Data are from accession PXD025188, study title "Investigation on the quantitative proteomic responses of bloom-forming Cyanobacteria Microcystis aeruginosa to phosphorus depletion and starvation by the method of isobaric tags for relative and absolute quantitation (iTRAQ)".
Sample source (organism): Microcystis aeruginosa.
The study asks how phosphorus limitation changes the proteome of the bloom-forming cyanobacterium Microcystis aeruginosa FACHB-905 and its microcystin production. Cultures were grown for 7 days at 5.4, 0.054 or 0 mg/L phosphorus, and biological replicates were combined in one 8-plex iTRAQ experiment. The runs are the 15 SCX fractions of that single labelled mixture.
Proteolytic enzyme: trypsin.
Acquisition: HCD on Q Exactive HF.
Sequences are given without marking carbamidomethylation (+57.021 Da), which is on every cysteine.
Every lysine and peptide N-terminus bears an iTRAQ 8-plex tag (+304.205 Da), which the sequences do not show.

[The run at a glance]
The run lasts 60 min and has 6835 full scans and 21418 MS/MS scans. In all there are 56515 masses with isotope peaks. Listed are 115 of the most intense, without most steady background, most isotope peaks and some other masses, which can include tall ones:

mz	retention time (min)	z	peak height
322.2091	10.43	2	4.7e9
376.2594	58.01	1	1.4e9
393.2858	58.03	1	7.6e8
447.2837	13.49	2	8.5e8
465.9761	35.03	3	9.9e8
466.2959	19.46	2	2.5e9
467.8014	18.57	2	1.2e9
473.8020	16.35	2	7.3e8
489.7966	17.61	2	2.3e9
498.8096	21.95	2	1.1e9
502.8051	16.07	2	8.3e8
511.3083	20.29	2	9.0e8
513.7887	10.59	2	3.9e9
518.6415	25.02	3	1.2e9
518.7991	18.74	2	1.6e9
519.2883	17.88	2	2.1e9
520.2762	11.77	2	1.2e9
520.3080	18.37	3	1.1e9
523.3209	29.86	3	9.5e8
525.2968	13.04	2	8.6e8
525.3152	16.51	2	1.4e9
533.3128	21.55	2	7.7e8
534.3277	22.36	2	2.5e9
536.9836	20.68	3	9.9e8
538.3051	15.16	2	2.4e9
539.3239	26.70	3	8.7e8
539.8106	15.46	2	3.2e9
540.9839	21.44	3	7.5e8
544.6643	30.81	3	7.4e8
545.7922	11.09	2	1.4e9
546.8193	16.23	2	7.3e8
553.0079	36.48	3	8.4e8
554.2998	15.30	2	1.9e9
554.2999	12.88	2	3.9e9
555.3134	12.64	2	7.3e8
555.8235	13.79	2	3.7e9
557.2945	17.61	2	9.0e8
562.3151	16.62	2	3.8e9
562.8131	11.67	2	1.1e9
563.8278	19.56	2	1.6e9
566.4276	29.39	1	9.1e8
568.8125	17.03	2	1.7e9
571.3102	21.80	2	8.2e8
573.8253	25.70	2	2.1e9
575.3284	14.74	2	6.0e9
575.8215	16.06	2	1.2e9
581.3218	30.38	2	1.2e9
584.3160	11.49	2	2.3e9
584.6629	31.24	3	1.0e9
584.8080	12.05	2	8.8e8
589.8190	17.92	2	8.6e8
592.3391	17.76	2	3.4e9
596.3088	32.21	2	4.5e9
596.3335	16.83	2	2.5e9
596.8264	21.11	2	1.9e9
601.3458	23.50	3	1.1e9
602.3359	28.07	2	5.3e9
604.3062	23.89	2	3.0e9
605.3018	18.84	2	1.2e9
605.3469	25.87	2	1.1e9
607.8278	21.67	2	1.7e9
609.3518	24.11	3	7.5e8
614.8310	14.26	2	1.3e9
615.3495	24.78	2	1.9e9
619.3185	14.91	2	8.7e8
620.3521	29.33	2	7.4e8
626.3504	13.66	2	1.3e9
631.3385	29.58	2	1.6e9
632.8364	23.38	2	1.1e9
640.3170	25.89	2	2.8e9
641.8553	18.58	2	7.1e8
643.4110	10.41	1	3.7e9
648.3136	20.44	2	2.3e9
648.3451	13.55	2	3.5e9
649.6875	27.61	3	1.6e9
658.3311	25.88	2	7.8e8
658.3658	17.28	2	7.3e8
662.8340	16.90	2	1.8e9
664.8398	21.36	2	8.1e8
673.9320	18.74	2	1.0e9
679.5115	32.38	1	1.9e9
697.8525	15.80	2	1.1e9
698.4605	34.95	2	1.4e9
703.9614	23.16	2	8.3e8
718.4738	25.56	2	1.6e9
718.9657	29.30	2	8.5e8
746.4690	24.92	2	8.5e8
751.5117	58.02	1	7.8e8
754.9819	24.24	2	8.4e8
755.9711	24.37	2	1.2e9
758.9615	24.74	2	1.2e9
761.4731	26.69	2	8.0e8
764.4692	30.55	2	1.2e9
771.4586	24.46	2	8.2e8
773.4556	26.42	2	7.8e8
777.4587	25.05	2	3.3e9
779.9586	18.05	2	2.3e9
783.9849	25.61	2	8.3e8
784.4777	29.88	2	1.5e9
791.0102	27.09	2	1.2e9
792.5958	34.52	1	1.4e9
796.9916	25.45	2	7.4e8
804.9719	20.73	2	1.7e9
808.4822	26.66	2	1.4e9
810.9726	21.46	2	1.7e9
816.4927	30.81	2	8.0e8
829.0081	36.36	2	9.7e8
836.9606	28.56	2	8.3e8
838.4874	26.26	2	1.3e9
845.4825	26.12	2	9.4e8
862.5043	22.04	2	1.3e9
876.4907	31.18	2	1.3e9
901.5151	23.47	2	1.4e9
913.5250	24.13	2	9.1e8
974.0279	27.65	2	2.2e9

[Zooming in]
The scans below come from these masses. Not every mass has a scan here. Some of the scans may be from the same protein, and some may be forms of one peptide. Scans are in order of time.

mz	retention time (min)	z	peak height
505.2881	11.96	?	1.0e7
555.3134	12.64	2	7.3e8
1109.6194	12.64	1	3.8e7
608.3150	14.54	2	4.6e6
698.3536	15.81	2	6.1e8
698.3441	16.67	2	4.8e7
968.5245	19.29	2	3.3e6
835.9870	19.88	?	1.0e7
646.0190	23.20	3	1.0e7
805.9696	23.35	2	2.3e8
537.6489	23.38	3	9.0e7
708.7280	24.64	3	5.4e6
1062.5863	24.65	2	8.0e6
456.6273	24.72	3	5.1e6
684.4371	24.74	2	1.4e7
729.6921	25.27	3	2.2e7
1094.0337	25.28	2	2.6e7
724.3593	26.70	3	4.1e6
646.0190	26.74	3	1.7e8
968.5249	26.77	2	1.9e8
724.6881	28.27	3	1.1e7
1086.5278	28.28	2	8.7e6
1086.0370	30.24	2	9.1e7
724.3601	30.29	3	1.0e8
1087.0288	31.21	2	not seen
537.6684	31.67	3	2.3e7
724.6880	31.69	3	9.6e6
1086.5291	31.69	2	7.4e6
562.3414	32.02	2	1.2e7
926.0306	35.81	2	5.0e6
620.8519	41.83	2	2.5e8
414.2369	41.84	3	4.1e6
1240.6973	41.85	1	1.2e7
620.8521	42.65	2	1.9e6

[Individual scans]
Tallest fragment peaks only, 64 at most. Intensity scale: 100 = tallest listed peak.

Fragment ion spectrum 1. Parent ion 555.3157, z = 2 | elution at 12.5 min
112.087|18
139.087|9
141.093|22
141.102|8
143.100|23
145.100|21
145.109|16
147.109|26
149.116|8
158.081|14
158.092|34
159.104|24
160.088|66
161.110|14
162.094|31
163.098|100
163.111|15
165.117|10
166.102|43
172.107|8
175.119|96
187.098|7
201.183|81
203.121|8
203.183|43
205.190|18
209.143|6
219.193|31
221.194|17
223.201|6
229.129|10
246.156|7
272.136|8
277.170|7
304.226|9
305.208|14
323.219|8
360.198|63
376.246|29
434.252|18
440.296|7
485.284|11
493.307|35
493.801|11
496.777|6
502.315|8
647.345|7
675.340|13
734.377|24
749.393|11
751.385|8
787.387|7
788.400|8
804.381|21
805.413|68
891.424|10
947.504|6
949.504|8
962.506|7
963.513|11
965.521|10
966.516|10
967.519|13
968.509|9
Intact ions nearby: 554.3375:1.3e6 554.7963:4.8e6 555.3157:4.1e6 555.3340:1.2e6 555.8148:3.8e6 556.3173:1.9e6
Sequence: ASGGSSLAR, probability 99%
From: Phycobiliprotein ApcE (apcE, B0JW16)
Peak labels:
- 175.12: y1
- 246.16: y2
- 647.35: y7
- 734.38: y8
- 376.25: b1
- 751.39: b6
- 158.09: y1-NH3
- 229.13: y2-NH3
- 112.09: imm R-NH3

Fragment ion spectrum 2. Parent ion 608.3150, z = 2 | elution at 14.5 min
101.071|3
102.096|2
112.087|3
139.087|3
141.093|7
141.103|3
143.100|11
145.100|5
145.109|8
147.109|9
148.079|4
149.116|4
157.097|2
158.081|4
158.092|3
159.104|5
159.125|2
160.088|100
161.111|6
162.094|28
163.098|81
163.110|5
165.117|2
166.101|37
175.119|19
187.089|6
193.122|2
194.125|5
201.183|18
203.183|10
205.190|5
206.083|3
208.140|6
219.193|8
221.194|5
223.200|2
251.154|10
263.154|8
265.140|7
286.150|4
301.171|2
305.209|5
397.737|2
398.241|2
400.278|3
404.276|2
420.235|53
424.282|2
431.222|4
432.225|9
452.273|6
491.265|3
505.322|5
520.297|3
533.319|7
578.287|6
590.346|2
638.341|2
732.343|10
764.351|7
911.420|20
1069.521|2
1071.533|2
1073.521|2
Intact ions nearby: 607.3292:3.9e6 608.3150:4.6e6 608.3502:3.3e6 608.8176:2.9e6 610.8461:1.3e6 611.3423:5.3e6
Sequence: FGESSTQR, probability 90%
From: Phycobiliprotein ApcE (apcE, B0JW16)
Peak labels:
- 175.12: y1
- 491.27: y4
- 578.29: y5
- 764.35: y7
- 452.27: b1
- 638.34: b3
- 158.09: y1-NH3
- 286.15: y2-NH3
- 424.28: a1
- 101.07: imm Q
- 112.09: imm R-NH3
- 305.21: whole tag

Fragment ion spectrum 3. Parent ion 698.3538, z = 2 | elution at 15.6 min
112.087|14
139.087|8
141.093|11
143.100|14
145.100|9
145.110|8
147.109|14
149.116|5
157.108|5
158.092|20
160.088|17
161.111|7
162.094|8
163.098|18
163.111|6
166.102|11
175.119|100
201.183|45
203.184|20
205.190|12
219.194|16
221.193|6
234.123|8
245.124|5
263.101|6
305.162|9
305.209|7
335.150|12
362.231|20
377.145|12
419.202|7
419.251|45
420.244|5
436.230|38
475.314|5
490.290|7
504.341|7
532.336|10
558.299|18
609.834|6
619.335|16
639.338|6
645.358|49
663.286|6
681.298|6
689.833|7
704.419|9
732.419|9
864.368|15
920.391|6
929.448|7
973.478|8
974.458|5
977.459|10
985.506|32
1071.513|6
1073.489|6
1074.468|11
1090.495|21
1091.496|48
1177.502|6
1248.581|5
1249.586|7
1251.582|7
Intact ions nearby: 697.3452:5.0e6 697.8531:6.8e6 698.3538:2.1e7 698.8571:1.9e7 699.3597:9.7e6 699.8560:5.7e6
Sequence: GLGAEAQECR selected as M+1, probability 99%
From: Phycobiliprotein ApcE (apcE, B0JW16)
Peak labels:
- 175.12: y1
- 335.15: y2
- 663.29: y5
- 920.39: y8
- 362.23: b1
- 475.31: b2
- 532.34: b3
- 732.42: b5
- 157.11: y1-H2O
- 158.09: y1-NH3
- 504.34: a3
- 704.42: a5
- 112.09: imm R-NH3

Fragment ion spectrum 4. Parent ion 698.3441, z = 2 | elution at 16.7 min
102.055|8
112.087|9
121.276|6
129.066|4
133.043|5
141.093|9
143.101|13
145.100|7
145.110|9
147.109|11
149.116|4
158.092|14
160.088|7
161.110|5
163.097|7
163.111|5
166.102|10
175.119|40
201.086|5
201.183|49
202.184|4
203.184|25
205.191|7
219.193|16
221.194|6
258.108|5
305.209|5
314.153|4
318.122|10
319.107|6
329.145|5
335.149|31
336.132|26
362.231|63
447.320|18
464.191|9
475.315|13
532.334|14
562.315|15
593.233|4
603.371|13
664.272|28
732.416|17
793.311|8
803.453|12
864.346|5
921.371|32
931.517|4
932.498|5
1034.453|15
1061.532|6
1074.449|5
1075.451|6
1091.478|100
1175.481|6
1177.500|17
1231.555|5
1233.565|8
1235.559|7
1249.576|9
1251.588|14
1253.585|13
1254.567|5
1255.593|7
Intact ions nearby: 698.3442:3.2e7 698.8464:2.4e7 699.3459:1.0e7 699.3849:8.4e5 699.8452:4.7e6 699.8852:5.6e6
Sequence: GLGAEAQ[Deamidated]ECR, probability 99%
From: Phycobiliprotein ApcE (apcE, B0JW16)
Peak labels:
- 175.12: y1
- 335.15: y2
- 464.19: y3
- 593.23: y4
- 664.27: y5
- 793.31: y6
- 864.35: y7
- 921.37: y8
- 1034.45: y9
- 362.23: b1
- 475.32: b2
- 532.33: b3
- 603.37: b4
- 732.42: b5
- 803.45: b6
- 932.50: b7
- 1061.53: b8
- 158.09: y1-NH3
- 318.12: y2-NH3
- 447.32: a2
- 129.07: GA internal
- 201.09: AE internal
- 258.11: GAE internal
- 329.15: GAEA internal
- 102.06: imm E
- 112.09: imm R-NH3
- 133.04: imm C(cam)
- 305.21: whole tag

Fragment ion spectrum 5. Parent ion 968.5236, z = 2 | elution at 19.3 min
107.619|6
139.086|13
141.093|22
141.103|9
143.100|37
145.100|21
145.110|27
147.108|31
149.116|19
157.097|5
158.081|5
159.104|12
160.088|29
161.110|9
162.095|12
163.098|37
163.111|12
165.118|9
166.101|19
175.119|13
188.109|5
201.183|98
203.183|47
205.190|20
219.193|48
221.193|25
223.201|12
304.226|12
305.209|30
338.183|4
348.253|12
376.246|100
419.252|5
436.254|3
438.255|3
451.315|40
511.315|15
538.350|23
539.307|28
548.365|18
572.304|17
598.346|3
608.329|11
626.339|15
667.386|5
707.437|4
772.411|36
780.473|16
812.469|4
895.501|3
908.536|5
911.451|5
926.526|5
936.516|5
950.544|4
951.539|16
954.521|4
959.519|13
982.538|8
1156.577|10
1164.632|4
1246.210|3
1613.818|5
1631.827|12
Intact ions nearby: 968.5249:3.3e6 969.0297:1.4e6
Sequence: AYSQSISDLESK, probability 99%
From: Phycobiliprotein ApcE (apcE, B0JW16)
Peak labels:
- 451.32: y1
- 538.35: y2
- 667.39: y3
- 780.47: y4
- 895.50: y5
- 982.54: y6
- 376.25: b1
- 539.31: b2
- 626.34: b3
- 954.52: b6
- 1156.58: b8
- 1164.63: y8-H2O
- 608.33: b3-H2O
- 936.52: b6-H2O
- 348.25: a1
- 511.32: a2
- 598.35: a3
- 926.53: a6
- 959.52: prec-H2O++
- 305.21: whole tag

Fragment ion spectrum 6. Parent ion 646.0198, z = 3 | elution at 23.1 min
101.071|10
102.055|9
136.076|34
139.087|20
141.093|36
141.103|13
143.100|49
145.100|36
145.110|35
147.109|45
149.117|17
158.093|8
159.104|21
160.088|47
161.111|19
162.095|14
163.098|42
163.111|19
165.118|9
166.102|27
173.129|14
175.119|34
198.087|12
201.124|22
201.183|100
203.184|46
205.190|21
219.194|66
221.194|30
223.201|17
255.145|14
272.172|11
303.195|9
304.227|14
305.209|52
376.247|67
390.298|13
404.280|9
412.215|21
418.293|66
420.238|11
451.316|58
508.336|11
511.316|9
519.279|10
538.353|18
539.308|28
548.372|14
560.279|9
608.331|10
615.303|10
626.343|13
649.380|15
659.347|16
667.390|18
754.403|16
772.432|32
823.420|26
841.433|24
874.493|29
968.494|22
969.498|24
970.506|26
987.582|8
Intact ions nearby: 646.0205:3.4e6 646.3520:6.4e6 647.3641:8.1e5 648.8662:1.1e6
The same neutral mass as scan 5, in a different charge state, but 4 min later. The peaks in common include scan 5's b1, b2, b3, y1, y2 and y3.
Sequence: AYSQSISDLESK, probability 99%
From: Phycobiliprotein ApcE (apcE, B0JW16)
Peak labels:
- 451.32: y1
- 538.35: y2
- 667.39: y3
- 376.25: b1
- 539.31: b2
- 626.34: b3
- 754.40: b4
- 841.43: b5
- 649.38: y3-H2O
- 608.33: b3-H2O
- 823.42: b5-H2O
- 511.32: a2
- 101.07: imm Q
- 102.06: imm E
- 136.08: imm Y
- 305.21: whole tag

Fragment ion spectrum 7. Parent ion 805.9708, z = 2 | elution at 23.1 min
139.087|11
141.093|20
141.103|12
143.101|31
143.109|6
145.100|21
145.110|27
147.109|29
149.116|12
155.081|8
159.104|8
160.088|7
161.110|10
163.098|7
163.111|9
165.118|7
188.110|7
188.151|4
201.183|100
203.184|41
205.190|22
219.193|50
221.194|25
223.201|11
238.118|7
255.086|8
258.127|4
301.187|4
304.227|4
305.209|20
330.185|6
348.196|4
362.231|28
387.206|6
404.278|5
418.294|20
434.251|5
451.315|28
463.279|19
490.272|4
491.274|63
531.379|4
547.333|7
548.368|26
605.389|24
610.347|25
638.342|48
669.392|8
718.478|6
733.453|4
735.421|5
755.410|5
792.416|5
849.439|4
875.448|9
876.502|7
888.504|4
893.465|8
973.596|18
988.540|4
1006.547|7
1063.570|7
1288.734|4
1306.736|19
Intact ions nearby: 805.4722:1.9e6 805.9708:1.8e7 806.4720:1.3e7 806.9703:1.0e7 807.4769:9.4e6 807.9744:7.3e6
Sequence: GEFPGTLGPK, probability 99%
From: Phycobiliprotein ApcE (apcE, B0JW16)
Peak labels:
- 451.32: y1
- 548.37: y2
- 605.39: y3
- 718.48: y4
- 973.60: y7
- 362.23: b1
- 491.27: b2
- 638.34: b3
- 792.42: b5
- 893.47: b6
- 1006.55: b7
- 1063.57: b8
- 875.45: b6-H2O
- 988.54: b7-H2O
- 463.28: a2
- 610.35: a3
- 305.21: whole tag

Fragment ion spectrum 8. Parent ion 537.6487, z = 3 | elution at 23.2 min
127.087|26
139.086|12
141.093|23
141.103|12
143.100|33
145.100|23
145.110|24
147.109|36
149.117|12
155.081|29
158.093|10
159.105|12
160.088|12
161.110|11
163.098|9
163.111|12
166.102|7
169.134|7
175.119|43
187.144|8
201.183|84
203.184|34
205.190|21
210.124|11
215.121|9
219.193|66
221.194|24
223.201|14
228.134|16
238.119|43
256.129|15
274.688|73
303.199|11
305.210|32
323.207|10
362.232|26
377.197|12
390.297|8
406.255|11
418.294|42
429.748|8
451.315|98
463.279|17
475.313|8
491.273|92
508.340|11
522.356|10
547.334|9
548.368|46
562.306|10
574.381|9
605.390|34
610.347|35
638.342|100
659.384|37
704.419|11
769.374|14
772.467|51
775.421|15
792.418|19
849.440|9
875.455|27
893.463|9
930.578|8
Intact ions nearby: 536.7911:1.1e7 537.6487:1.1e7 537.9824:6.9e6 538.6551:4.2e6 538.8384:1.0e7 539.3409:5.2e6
The same neutral mass as scan 7, at another charge and at about the same time. Recurring here: scan 7's b1, b2, b3, b5, b6, y1, y2 and y3.
Sequence: GEFPGTLGPK, probability 99%
From: Phycobiliprotein ApcE (apcE, B0JW16)
Peak labels:
- 451.32: y1
- 548.37: y2
- 274.69: y2++
- 605.39: y3
- 303.20: y3++
- 362.23: b1
- 491.27: b2
- 638.34: b3
- 792.42: b5
- 893.46: b6
- 875.46: b6-H2O
- 463.28: a2
- 610.35: a3
- 238.12: PGT-H2O internal
- 256.13: PGT internal
- 305.21: whole tag

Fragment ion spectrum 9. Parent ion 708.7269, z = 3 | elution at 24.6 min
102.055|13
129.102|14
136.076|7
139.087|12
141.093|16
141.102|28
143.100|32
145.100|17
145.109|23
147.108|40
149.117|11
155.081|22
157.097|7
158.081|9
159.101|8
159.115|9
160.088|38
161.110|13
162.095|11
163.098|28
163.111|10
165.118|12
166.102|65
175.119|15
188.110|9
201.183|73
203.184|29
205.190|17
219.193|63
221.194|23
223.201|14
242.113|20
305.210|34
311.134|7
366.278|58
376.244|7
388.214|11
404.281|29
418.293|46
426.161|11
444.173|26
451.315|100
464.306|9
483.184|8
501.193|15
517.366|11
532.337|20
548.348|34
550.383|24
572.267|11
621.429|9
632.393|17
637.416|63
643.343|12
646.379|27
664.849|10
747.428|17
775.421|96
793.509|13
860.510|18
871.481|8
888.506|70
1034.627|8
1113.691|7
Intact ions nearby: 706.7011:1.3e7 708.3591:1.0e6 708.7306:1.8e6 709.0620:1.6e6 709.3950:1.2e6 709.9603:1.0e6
Sequence: LNNELPGSSN[Deamidated]GVSVK, probability 85%
From: Phycobiliprotein ApcE (apcE, B0JW16)
Peak labels:
- 451.32: y1
- 550.38: y2
- 637.42: y3
- 793.51: y5
- 418.29: b1
- 532.34: b2
- 646.38: b3
- 775.42: b4
- 888.51: b5
- 871.48: b5-NH3
- 747.43: a4
- 860.51: a5
- 242.11: PGS internal
- 444.17: PGSSN[Deamidated] internal
- 501.19: PGSSN[Deamidated]G internal
- 102.06: imm E
- 305.21: whole tag

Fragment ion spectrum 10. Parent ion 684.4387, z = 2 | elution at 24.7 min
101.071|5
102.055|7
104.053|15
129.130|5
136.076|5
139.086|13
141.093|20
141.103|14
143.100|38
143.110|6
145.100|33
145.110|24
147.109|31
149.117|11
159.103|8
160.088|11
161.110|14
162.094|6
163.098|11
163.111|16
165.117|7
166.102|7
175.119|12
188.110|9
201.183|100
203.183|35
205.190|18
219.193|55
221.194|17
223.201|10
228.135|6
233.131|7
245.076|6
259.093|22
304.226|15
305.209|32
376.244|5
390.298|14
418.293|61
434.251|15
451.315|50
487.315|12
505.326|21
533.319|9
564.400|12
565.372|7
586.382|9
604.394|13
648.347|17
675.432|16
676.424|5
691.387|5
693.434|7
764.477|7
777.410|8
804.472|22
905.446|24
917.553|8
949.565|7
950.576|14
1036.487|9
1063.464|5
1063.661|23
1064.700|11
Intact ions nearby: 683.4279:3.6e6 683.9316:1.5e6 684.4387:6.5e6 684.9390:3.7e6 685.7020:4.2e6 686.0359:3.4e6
Sequence: LSVAEIK, probability 98%
From: Phycobiliprotein ApcE (apcE, B0JW16)
Peak labels:
- 451.32: y1
- 564.40: y2
- 693.43: y3
- 764.48: y4
- 950.58: y6
- 418.29: b1
- 505.33: b2
- 604.39: b3
- 675.43: b4
- 804.47: b5
- 917.55: b6
- 487.32: b2-H2O
- 586.38: b3-H2O
- 390.30: a1
- 102.06: imm E
- 305.21: whole tag

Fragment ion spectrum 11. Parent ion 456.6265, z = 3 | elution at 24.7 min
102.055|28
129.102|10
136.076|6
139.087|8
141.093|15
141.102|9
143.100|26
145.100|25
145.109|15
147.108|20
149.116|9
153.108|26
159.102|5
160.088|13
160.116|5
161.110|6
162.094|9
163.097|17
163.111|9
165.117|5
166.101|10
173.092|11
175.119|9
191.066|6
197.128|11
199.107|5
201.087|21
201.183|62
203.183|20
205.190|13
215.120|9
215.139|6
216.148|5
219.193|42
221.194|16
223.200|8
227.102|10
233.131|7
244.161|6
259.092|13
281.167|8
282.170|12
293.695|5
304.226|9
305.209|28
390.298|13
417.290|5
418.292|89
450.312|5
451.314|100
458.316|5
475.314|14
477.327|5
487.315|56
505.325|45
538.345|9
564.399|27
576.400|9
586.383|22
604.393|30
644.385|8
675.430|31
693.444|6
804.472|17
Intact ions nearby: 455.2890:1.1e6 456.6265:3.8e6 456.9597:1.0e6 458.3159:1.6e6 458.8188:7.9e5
Same neutral mass as scan 10, in a different charge state and at about the same time. The peaks in common include scan 10's b1, b2, b3, b4, b5, y1, y2 and y3.
Sequence: LSVAEIK, probability 99%
From: Phycobiliprotein ApcE (apcE, B0JW16)
Peak labels:
- 451.31: y1
- 564.40: y2
- 693.44: y3
- 418.29: b1
- 505.33: b2
- 604.39: b3
- 675.43: b4
- 804.47: b5
- 487.32: b2-H2O
- 586.38: b3-H2O
- 390.30: a1
- 477.33: a2
- 576.40: a3
- 173.09: AE-CO internal
- 201.09: AE internal
- 102.06: imm E
- 305.21: whole tag

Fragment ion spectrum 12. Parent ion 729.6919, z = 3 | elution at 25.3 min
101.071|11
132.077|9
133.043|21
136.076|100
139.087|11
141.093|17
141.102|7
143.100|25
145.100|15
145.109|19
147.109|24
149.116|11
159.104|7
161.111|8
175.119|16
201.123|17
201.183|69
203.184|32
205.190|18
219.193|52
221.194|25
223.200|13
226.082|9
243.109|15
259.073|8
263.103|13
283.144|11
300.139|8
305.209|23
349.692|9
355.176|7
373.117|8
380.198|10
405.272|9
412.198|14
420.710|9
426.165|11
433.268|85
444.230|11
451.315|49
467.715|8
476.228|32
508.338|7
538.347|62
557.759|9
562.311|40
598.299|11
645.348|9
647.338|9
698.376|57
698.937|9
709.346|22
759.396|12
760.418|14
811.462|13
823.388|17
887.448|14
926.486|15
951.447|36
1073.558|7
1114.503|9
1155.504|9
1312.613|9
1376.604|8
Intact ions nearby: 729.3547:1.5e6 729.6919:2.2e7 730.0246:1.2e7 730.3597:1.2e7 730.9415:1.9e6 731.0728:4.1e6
Sequence: QEM[Oxidation]NQYFDLCSK, probability 99%
From: Phycobiliprotein ApcE (apcE, B0JW16)
Peak labels:
- 451.32: y1
- 538.35: y2
- 698.38: y3
- 349.69: y3++
- 811.46: y4
- 926.49: y5
- 1073.56: y6
- 433.27: b1
- 562.31: b2
- 709.35: b3
- 823.39: b4
- 951.45: b5
- 1114.50: b6
- 1376.60: b8
- 645.35: b3-CH4SO
- 887.45: b5-CH4SO
- 405.27: a1
- 243.11: NQ internal
- 263.10: FD internal
- 426.17: YFD internal
- 101.07: imm Q
- 133.04: imm C(cam)
- 136.08: imm Y
- 305.21: whole tag

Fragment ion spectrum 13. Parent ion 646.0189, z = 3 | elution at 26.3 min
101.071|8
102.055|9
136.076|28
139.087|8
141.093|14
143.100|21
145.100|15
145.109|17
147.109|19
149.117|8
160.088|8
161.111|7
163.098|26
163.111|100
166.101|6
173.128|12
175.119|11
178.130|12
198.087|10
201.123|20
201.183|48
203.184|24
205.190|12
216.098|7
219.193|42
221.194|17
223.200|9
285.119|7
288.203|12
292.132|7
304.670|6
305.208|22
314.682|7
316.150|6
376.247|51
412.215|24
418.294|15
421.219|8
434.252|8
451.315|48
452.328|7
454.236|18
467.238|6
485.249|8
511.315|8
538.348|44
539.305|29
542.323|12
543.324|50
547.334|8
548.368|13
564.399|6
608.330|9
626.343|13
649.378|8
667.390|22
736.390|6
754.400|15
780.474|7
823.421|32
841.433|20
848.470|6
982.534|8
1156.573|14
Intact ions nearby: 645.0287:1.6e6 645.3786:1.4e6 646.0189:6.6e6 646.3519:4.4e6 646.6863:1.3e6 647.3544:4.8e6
Same neutral mass as scan 5, in a different charge state, but 7 min later. The peaks in common include scan 5's b1, b3, b8, y1, y2, y3, y4 and y6.
Sequence: AYSQSISDLESK, probability 99%
From: Phycobiliprotein ApcE (apcE, B0JW16)
Peak labels:
- 451.32: y1
- 538.35: y2
- 667.39: y3
- 780.47: y4
- 982.53: y6
- 376.25: b1
- 626.34: b3
- 754.40: b4
- 841.43: b5
- 1156.57: b8
- 649.38: y3-H2O
- 608.33: b3-H2O
- 736.39: b4-H2O
- 823.42: b5-H2O
- 511.32: a2
- 316.15: ISD internal
- 101.07: imm Q
- 102.06: imm E
- 136.08: imm Y

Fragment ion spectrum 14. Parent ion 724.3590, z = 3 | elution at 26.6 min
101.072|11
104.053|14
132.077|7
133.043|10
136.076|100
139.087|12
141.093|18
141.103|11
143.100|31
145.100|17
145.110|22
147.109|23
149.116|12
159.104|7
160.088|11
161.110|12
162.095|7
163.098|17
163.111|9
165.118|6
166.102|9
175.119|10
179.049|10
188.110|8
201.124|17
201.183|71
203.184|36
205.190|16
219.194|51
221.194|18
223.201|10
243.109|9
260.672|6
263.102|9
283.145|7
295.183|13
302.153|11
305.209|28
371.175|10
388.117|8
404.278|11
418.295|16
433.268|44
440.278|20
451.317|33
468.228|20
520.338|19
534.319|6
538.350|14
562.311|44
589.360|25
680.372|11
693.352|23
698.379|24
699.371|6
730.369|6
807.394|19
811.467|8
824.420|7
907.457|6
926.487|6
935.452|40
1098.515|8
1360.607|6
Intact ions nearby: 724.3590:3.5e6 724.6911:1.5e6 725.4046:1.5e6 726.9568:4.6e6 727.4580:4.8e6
Against scan 12, this peptide measures about 16.00 Da lighter. The peaks in common include scan 12's b1, b2, y1, y2, y3, y4 and y5. Shifted by that mass: that scan's b3 to 693.35, b4 to 807.39, b5 to 935.45, b6 to 1098.52, b8 to 1360.61.
Sequence: QEMNQYFDLCSK, probability 99%
From: Phycobiliprotein ApcE (apcE, B0JW16)
Peak labels:
- 451.32: y1
- 538.35: y2
- 698.38: y3
- 811.47: y4
- 926.49: y5
- 433.27: b1
- 562.31: b2
- 693.35: b3
- 807.39: b4
- 935.45: b5
- 1098.52: b6
- 1360.61: b8
- 520.34: y2-H2O
- 260.67: y2-H2O++
- 680.37: y3-H2O
- 534.32: a2
- 907.46: a5
- 101.07: imm Q
- 104.05: imm M
- 133.04: imm C(cam)
- 136.08: imm Y
- 305.21: whole tag

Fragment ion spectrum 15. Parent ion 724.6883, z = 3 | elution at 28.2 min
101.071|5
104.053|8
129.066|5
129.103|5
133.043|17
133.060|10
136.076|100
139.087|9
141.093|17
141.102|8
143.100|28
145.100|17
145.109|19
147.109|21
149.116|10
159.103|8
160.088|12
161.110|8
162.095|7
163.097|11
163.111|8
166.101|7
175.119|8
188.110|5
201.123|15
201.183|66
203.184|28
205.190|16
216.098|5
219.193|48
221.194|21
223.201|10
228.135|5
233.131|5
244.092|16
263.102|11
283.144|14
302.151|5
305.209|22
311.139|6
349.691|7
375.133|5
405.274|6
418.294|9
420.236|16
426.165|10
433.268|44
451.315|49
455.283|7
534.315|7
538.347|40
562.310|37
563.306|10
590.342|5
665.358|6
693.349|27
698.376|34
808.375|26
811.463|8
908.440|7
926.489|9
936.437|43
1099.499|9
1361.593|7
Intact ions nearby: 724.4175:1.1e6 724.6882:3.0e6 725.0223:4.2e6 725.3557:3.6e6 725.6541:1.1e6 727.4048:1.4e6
Against scan 14, the neutral mass is about 0.99 Da heavier. The peaks in common include that scan's b1, b2, b3, y1, y2, y3, y4 and y5. Shifted by that mass: scan 14's b4 to 808.38, b5 to 936.44, b6 to 1099.50, b8 to 1361.59.
Sequence: QEMN[Deamidated]QYFDLCSK, probability 98%
From: Phycobiliprotein ApcE (apcE, B0JW16)
Peak labels:
- 451.32: y1
- 538.35: y2
- 698.38: y3
- 349.69: y3++
- 811.46: y4
- 926.49: y5
- 433.27: b1
- 562.31: b2
- 693.35: b3
- 808.38: b4
- 936.44: b5
- 1099.50: b6
- 1361.59: b8
- 405.27: a1
- 534.32: a2
- 665.36: a3
- 908.44: a5
- 216.10: N[Deamidated]Q-CO internal
- 244.09: N[Deamidated]Q internal
- 263.10: FD internal
- 283.14: YF-CO internal
- 311.14: YF internal
- 375.13: MN[Deamidated]Q internal
- 426.17: YFD internal
- 101.07: imm Q
- 104.05: imm M
- 133.04: imm C(cam)
- 136.08: imm Y
- 305.21: whole tag

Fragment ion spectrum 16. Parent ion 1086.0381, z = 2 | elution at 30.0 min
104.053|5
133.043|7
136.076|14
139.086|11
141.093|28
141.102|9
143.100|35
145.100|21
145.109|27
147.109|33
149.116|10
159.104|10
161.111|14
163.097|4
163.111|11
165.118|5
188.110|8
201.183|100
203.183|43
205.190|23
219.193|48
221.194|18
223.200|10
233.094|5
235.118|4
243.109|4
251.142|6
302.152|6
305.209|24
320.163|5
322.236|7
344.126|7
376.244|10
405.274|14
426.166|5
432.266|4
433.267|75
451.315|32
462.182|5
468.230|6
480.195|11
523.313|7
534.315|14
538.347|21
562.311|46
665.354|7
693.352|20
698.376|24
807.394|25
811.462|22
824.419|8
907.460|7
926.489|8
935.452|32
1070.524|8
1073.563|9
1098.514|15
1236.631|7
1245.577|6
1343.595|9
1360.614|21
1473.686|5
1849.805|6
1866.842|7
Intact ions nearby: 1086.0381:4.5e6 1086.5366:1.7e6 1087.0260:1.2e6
Same neutral mass as scan 14, at another charge, but 3 min later. Shared peaks include scan 14's b5, b6, b8, y1, y2, y3, y4 and y5.
Sequence: QEMNQYFDLCSK, probability 99%
From: Phycobiliprotein ApcE (apcE, B0JW16)
Peak labels:
- 451.32: y1
- 538.35: y2
- 698.38: y3
- 811.46: y4
- 926.49: y5
- 1073.56: y6
- 1236.63: y7
- 433.27: b1
- 562.31: b2
- 693.35: b3
- 807.39: b4
- 935.45: b5
- 1098.51: b6
- 1245.58: b7
- 1360.61: b8
- 1473.69: b9
- 1343.60: b8-NH3
- 405.27: a1
- 534.32: a2
- 665.35: a3
- 907.46: a5
- 1070.52: a6
- 243.11: NQ internal
- 426.17: YFD internal
- 104.05: imm M
- 133.04: imm C(cam)
- 136.08: imm Y
- 305.21: whole tag

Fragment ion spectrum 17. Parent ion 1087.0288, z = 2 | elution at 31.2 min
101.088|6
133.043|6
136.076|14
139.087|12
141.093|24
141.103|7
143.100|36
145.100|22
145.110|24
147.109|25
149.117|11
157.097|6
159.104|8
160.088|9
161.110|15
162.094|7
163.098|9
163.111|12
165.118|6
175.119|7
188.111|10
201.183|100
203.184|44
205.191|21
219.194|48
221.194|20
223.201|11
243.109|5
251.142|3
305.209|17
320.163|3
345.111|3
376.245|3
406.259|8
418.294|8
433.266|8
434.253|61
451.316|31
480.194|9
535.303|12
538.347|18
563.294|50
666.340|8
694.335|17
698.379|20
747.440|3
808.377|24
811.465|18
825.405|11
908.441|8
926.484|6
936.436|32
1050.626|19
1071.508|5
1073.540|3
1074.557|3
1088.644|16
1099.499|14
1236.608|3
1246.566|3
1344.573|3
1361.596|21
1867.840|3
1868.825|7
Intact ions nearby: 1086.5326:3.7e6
Sequence: Q[Deamidated]EMNQYFDLCSK selected as M+1, probability 90%
From: Phycobiliprotein ApcE (apcE, B0JW16)
Peak labels:
- 451.32: y1
- 538.35: y2
- 698.38: y3
- 811.47: y4
- 926.48: y5
- 1236.61: y7
- 434.25: b1
- 563.29: b2
- 694.34: b3
- 808.38: b4
- 936.44: b5
- 1099.50: b6
- 1246.57: b7
- 1361.60: b8
- 1344.57: b8-NH3
- 406.26: a1
- 535.30: a2
- 666.34: a3
- 908.44: a5
- 1071.51: a6
- 133.04: imm C(cam)
- 136.08: imm Y
- 305.21: whole tag

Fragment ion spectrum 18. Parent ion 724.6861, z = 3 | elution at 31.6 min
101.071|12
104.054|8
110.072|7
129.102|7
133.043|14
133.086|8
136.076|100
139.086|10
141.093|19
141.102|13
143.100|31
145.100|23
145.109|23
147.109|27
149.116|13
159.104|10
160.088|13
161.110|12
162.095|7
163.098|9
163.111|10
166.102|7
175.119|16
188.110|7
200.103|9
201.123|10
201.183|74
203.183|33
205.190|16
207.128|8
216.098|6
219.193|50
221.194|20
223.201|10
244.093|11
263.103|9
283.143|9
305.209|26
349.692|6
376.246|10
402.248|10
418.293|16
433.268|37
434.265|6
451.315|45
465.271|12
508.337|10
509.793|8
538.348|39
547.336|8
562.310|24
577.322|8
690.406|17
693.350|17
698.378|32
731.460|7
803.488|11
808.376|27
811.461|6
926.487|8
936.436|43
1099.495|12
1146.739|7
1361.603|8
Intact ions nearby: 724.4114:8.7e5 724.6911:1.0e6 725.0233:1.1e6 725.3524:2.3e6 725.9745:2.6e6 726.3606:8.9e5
The same precursor as scan 15, but 3 min later. The peaks in common include that scan's b6, b8, y1, y2, y3, y3++, y4 and y5.
Sequence: QEMN[Deamidated]QYFDLCSK, probability 98%
From: Phycobiliprotein ApcE (apcE, B0JW16)
Peak labels:
- 451.32: y1
- 538.35: y2
- 698.38: y3
- 349.69: y3++
- 811.46: y4
- 926.49: y5
- 433.27: b1
- 562.31: b2
- 693.35: b3
- 808.38: b4
- 936.44: b5
- 1099.50: b6
- 1361.60: b8
- 101.07: imm Q
- 104.05: imm M
- 133.04: imm C(cam)
- 136.08: imm Y
- 305.21: whole tag

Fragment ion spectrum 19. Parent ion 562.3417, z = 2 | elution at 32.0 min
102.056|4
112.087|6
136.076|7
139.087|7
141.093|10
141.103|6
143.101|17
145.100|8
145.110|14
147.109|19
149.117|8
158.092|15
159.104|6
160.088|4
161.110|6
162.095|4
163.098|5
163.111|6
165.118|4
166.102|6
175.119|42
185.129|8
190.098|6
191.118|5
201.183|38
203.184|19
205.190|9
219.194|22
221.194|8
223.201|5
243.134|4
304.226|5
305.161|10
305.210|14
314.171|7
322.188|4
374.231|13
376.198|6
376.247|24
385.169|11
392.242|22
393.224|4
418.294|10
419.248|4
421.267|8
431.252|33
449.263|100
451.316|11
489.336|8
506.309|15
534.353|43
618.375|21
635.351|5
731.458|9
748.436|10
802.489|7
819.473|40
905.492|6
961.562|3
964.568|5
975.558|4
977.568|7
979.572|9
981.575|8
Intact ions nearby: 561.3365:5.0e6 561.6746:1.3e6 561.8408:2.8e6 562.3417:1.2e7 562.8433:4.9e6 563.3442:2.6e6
Sequence: ALELAFR, probability 99%
From: Phycobiliprotein ApcE (apcE, B0JW16)
Peak labels:
- 175.12: y1
- 322.19: y2
- 393.22: y3
- 506.31: y4
- 635.35: y5
- 748.44: y6
- 376.25: b1
- 489.34: b2
- 618.38: b3
- 731.46: b4
- 802.49: b5
- 158.09: y1-NH3
- 305.16: y2-NH3
- 376.20: y3-NH3
- 314.17: ELA internal
- 102.06: imm E
- 112.09: imm R-NH3

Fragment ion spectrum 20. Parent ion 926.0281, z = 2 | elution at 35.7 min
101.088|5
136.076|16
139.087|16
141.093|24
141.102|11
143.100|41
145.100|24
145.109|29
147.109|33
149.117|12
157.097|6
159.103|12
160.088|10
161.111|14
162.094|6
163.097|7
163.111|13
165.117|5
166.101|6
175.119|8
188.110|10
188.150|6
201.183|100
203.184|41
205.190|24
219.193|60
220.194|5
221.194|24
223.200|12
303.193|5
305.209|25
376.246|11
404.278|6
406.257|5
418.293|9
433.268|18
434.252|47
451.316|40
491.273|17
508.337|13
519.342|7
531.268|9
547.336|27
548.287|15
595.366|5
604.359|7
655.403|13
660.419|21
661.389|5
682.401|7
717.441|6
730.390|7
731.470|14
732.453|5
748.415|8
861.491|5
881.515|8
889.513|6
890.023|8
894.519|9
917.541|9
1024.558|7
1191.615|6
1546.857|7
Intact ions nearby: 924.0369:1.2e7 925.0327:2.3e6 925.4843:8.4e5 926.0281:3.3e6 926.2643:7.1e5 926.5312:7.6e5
Sequence: ELIAYFQSGSK, probability 98%
From: Phycobiliprotein ApcE (apcE, B0JW16)
Peak labels:
- 451.32: y1
- 595.37: y3
- 682.40: y4
- 1191.62: y8
- 434.25: b1
- 547.34: b2
- 660.42: b3
- 894.52: b5
- 406.26: a1
- 519.34: a2
- 136.08: imm Y
- 305.21: whole tag

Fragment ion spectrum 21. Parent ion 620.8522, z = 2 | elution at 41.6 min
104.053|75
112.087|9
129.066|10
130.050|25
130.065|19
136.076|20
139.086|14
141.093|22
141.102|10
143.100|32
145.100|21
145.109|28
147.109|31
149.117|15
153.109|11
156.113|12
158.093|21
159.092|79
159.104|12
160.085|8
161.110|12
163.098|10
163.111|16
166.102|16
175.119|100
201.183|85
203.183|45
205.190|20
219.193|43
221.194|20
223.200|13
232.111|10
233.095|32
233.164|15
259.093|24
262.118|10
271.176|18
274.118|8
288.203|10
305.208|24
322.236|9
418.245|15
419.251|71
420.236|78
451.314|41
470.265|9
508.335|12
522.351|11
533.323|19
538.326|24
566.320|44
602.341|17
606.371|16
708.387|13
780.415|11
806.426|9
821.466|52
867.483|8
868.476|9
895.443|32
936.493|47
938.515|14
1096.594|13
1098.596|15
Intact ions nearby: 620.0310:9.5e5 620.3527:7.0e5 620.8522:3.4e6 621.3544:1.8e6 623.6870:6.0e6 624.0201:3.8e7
Sequence: DLSWFLR, probability 95%
From: Phycobiliprotein ApcE (apcE, B0JW16)
Peak labels:
- 175.12: y1
- 288.20: y2
- 708.39: y5
- 821.47: y6
- 420.24: b1
- 533.32: b2
- 806.43: b4
- 158.09: y1-NH3
- 271.18: y2-NH3
- 418.25: y3-NH3
- 602.34: b3-H2O
- 112.09: imm R-NH3
- 159.09: imm W

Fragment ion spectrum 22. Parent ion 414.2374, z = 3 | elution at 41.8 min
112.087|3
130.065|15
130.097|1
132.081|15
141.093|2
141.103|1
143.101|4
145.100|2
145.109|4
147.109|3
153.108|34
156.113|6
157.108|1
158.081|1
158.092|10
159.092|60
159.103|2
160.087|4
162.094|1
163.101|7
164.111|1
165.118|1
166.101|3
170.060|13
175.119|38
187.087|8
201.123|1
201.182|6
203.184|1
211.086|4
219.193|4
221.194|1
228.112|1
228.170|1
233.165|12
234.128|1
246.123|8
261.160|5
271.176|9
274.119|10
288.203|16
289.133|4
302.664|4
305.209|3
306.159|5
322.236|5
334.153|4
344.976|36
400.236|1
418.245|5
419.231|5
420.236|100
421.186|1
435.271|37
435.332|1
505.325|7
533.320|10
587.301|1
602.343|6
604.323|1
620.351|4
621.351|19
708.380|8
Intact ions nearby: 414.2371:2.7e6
The same neutral mass as scan 21, in a different charge state and at about the same time. Shared peaks include scan 21's b1, b2, y1, y2 and y5.
Sequence: DLSWFLR, probability 99%
From: Phycobiliprotein ApcE (apcE, B0JW16)
Peak labels:
- 175.12: y1
- 288.20: y2
- 435.27: y3
- 621.35: y4
- 708.38: y5
- 420.24: b1
- 533.32: b2
- 620.35: b3
- 157.11: y1-H2O
- 158.09: y1-NH3
- 271.18: y2-NH3
- 418.25: y3-NH3
- 604.32: y4-NH3
- 302.66: y4-NH3++
- 602.34: b3-H2O
- 505.33: a2
- 201.12: LS internal
- 233.17: FL-CO internal
- 246.12: SW-CO internal
- 261.16: FL internal
- 274.12: SW internal
- 306.16: WF-CO internal
- 334.15: WF internal
- 421.19: SWF internal
- 112.09: imm R-NH3
- 159.09: imm W

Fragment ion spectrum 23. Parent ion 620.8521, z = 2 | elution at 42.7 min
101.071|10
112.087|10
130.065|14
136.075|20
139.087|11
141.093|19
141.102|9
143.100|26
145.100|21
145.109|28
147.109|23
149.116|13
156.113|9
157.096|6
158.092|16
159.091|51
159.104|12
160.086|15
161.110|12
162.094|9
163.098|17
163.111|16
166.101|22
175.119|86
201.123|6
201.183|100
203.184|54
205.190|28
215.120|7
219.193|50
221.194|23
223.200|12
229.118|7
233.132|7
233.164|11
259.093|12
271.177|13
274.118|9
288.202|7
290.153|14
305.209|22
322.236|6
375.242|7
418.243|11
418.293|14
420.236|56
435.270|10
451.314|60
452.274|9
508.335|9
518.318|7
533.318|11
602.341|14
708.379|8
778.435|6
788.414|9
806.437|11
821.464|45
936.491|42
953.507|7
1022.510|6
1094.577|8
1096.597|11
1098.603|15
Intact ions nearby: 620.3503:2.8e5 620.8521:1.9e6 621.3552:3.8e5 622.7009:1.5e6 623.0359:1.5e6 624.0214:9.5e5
Same precursor as scan 21. Recurring here: scan 21's b1, b2, b4, y1, y2, y5 and y6.
Sequence: DLSWFLR, probability 90%
From: Phycobiliprotein ApcE (apcE, B0JW16)
Peak labels:
- 175.12: y1
- 288.20: y2
- 435.27: y3
- 708.38: y5
- 821.46: y6
- 420.24: b1
- 533.32: b2
- 806.44: b4
- 953.51: b5
- 158.09: y1-NH3
- 271.18: y2-NH3
- 418.24: y3-NH3
- 602.34: b3-H2O
- 788.41: b4-H2O
- 778.44: a4
- 112.09: imm R-NH3
- 159.09: imm W

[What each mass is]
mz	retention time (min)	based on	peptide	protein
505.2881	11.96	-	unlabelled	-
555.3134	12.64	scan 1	ASGGSSLAR	apcE
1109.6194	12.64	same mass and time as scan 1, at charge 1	ASGGSSLAR	apcE
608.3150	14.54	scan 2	FGESSTQR	apcE
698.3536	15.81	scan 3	GLGAEAQECR selected as M+1	apcE
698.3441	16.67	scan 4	GLGAEAQ[Deamidated]ECR	apcE
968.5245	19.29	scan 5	AYSQSISDLESK	apcE
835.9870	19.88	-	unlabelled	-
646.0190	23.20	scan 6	AYSQSISDLESK	apcE
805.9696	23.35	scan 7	GEFPGTLGPK	apcE
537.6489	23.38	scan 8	GEFPGTLGPK	apcE
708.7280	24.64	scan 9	LNNELPGSSN[Deamidated]GVSVK	apcE
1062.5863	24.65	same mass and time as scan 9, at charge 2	LNNELPGSSN[Deamidated]GVSVK	apcE
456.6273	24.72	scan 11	LSVAEIK	apcE
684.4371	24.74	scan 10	LSVAEIK	apcE
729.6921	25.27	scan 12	QEM[Oxidation]NQYFDLCSK	apcE
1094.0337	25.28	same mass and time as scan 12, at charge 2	QEM[Oxidation]NQYFDLCSK	apcE
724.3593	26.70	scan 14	QEMNQYFDLCSK	apcE
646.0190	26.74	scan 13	AYSQSISDLESK	apcE
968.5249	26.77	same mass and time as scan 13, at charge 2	AYSQSISDLESK	apcE
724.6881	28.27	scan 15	QEMN[Deamidated]QYFDLCSK	apcE
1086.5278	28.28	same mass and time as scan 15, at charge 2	QEMN[Deamidated]QYFDLCSK	apcE
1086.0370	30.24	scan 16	QEMNQYFDLCSK	apcE
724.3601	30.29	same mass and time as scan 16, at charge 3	QEMNQYFDLCSK	apcE
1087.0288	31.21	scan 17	Q[Deamidated]EMNQYFDLCSK selected as M+1	apcE
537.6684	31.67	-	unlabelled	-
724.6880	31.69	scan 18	QEMN[Deamidated]QYFDLCSK	apcE
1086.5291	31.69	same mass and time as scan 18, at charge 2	QEMN[Deamidated]QYFDLCSK	apcE
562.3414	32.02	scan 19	ALELAFR	apcE
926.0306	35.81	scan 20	ELIAYFQSGSK	apcE
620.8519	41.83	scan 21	DLSWFLR	apcE
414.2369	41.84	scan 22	DLSWFLR	apcE
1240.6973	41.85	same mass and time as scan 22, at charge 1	DLSWFLR	apcE
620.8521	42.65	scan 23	DLSWFLR	apcE

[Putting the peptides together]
- Scans 1, 2, 3, 4, 5, 6, 7, 8, 9, 10, 11, 12, 13, 14, 15, 16, 17, 18, 19, 20, 21, 22 and 23: 11 peptides of Phycobiliprotein ApcE (apcE, B0JW16). These scans cover residues 5-13, 42-52, 163-169, 305-316, 350-356, 408-417, 510-519, 523-545, 565-571 and 622-633 of its 901 residues.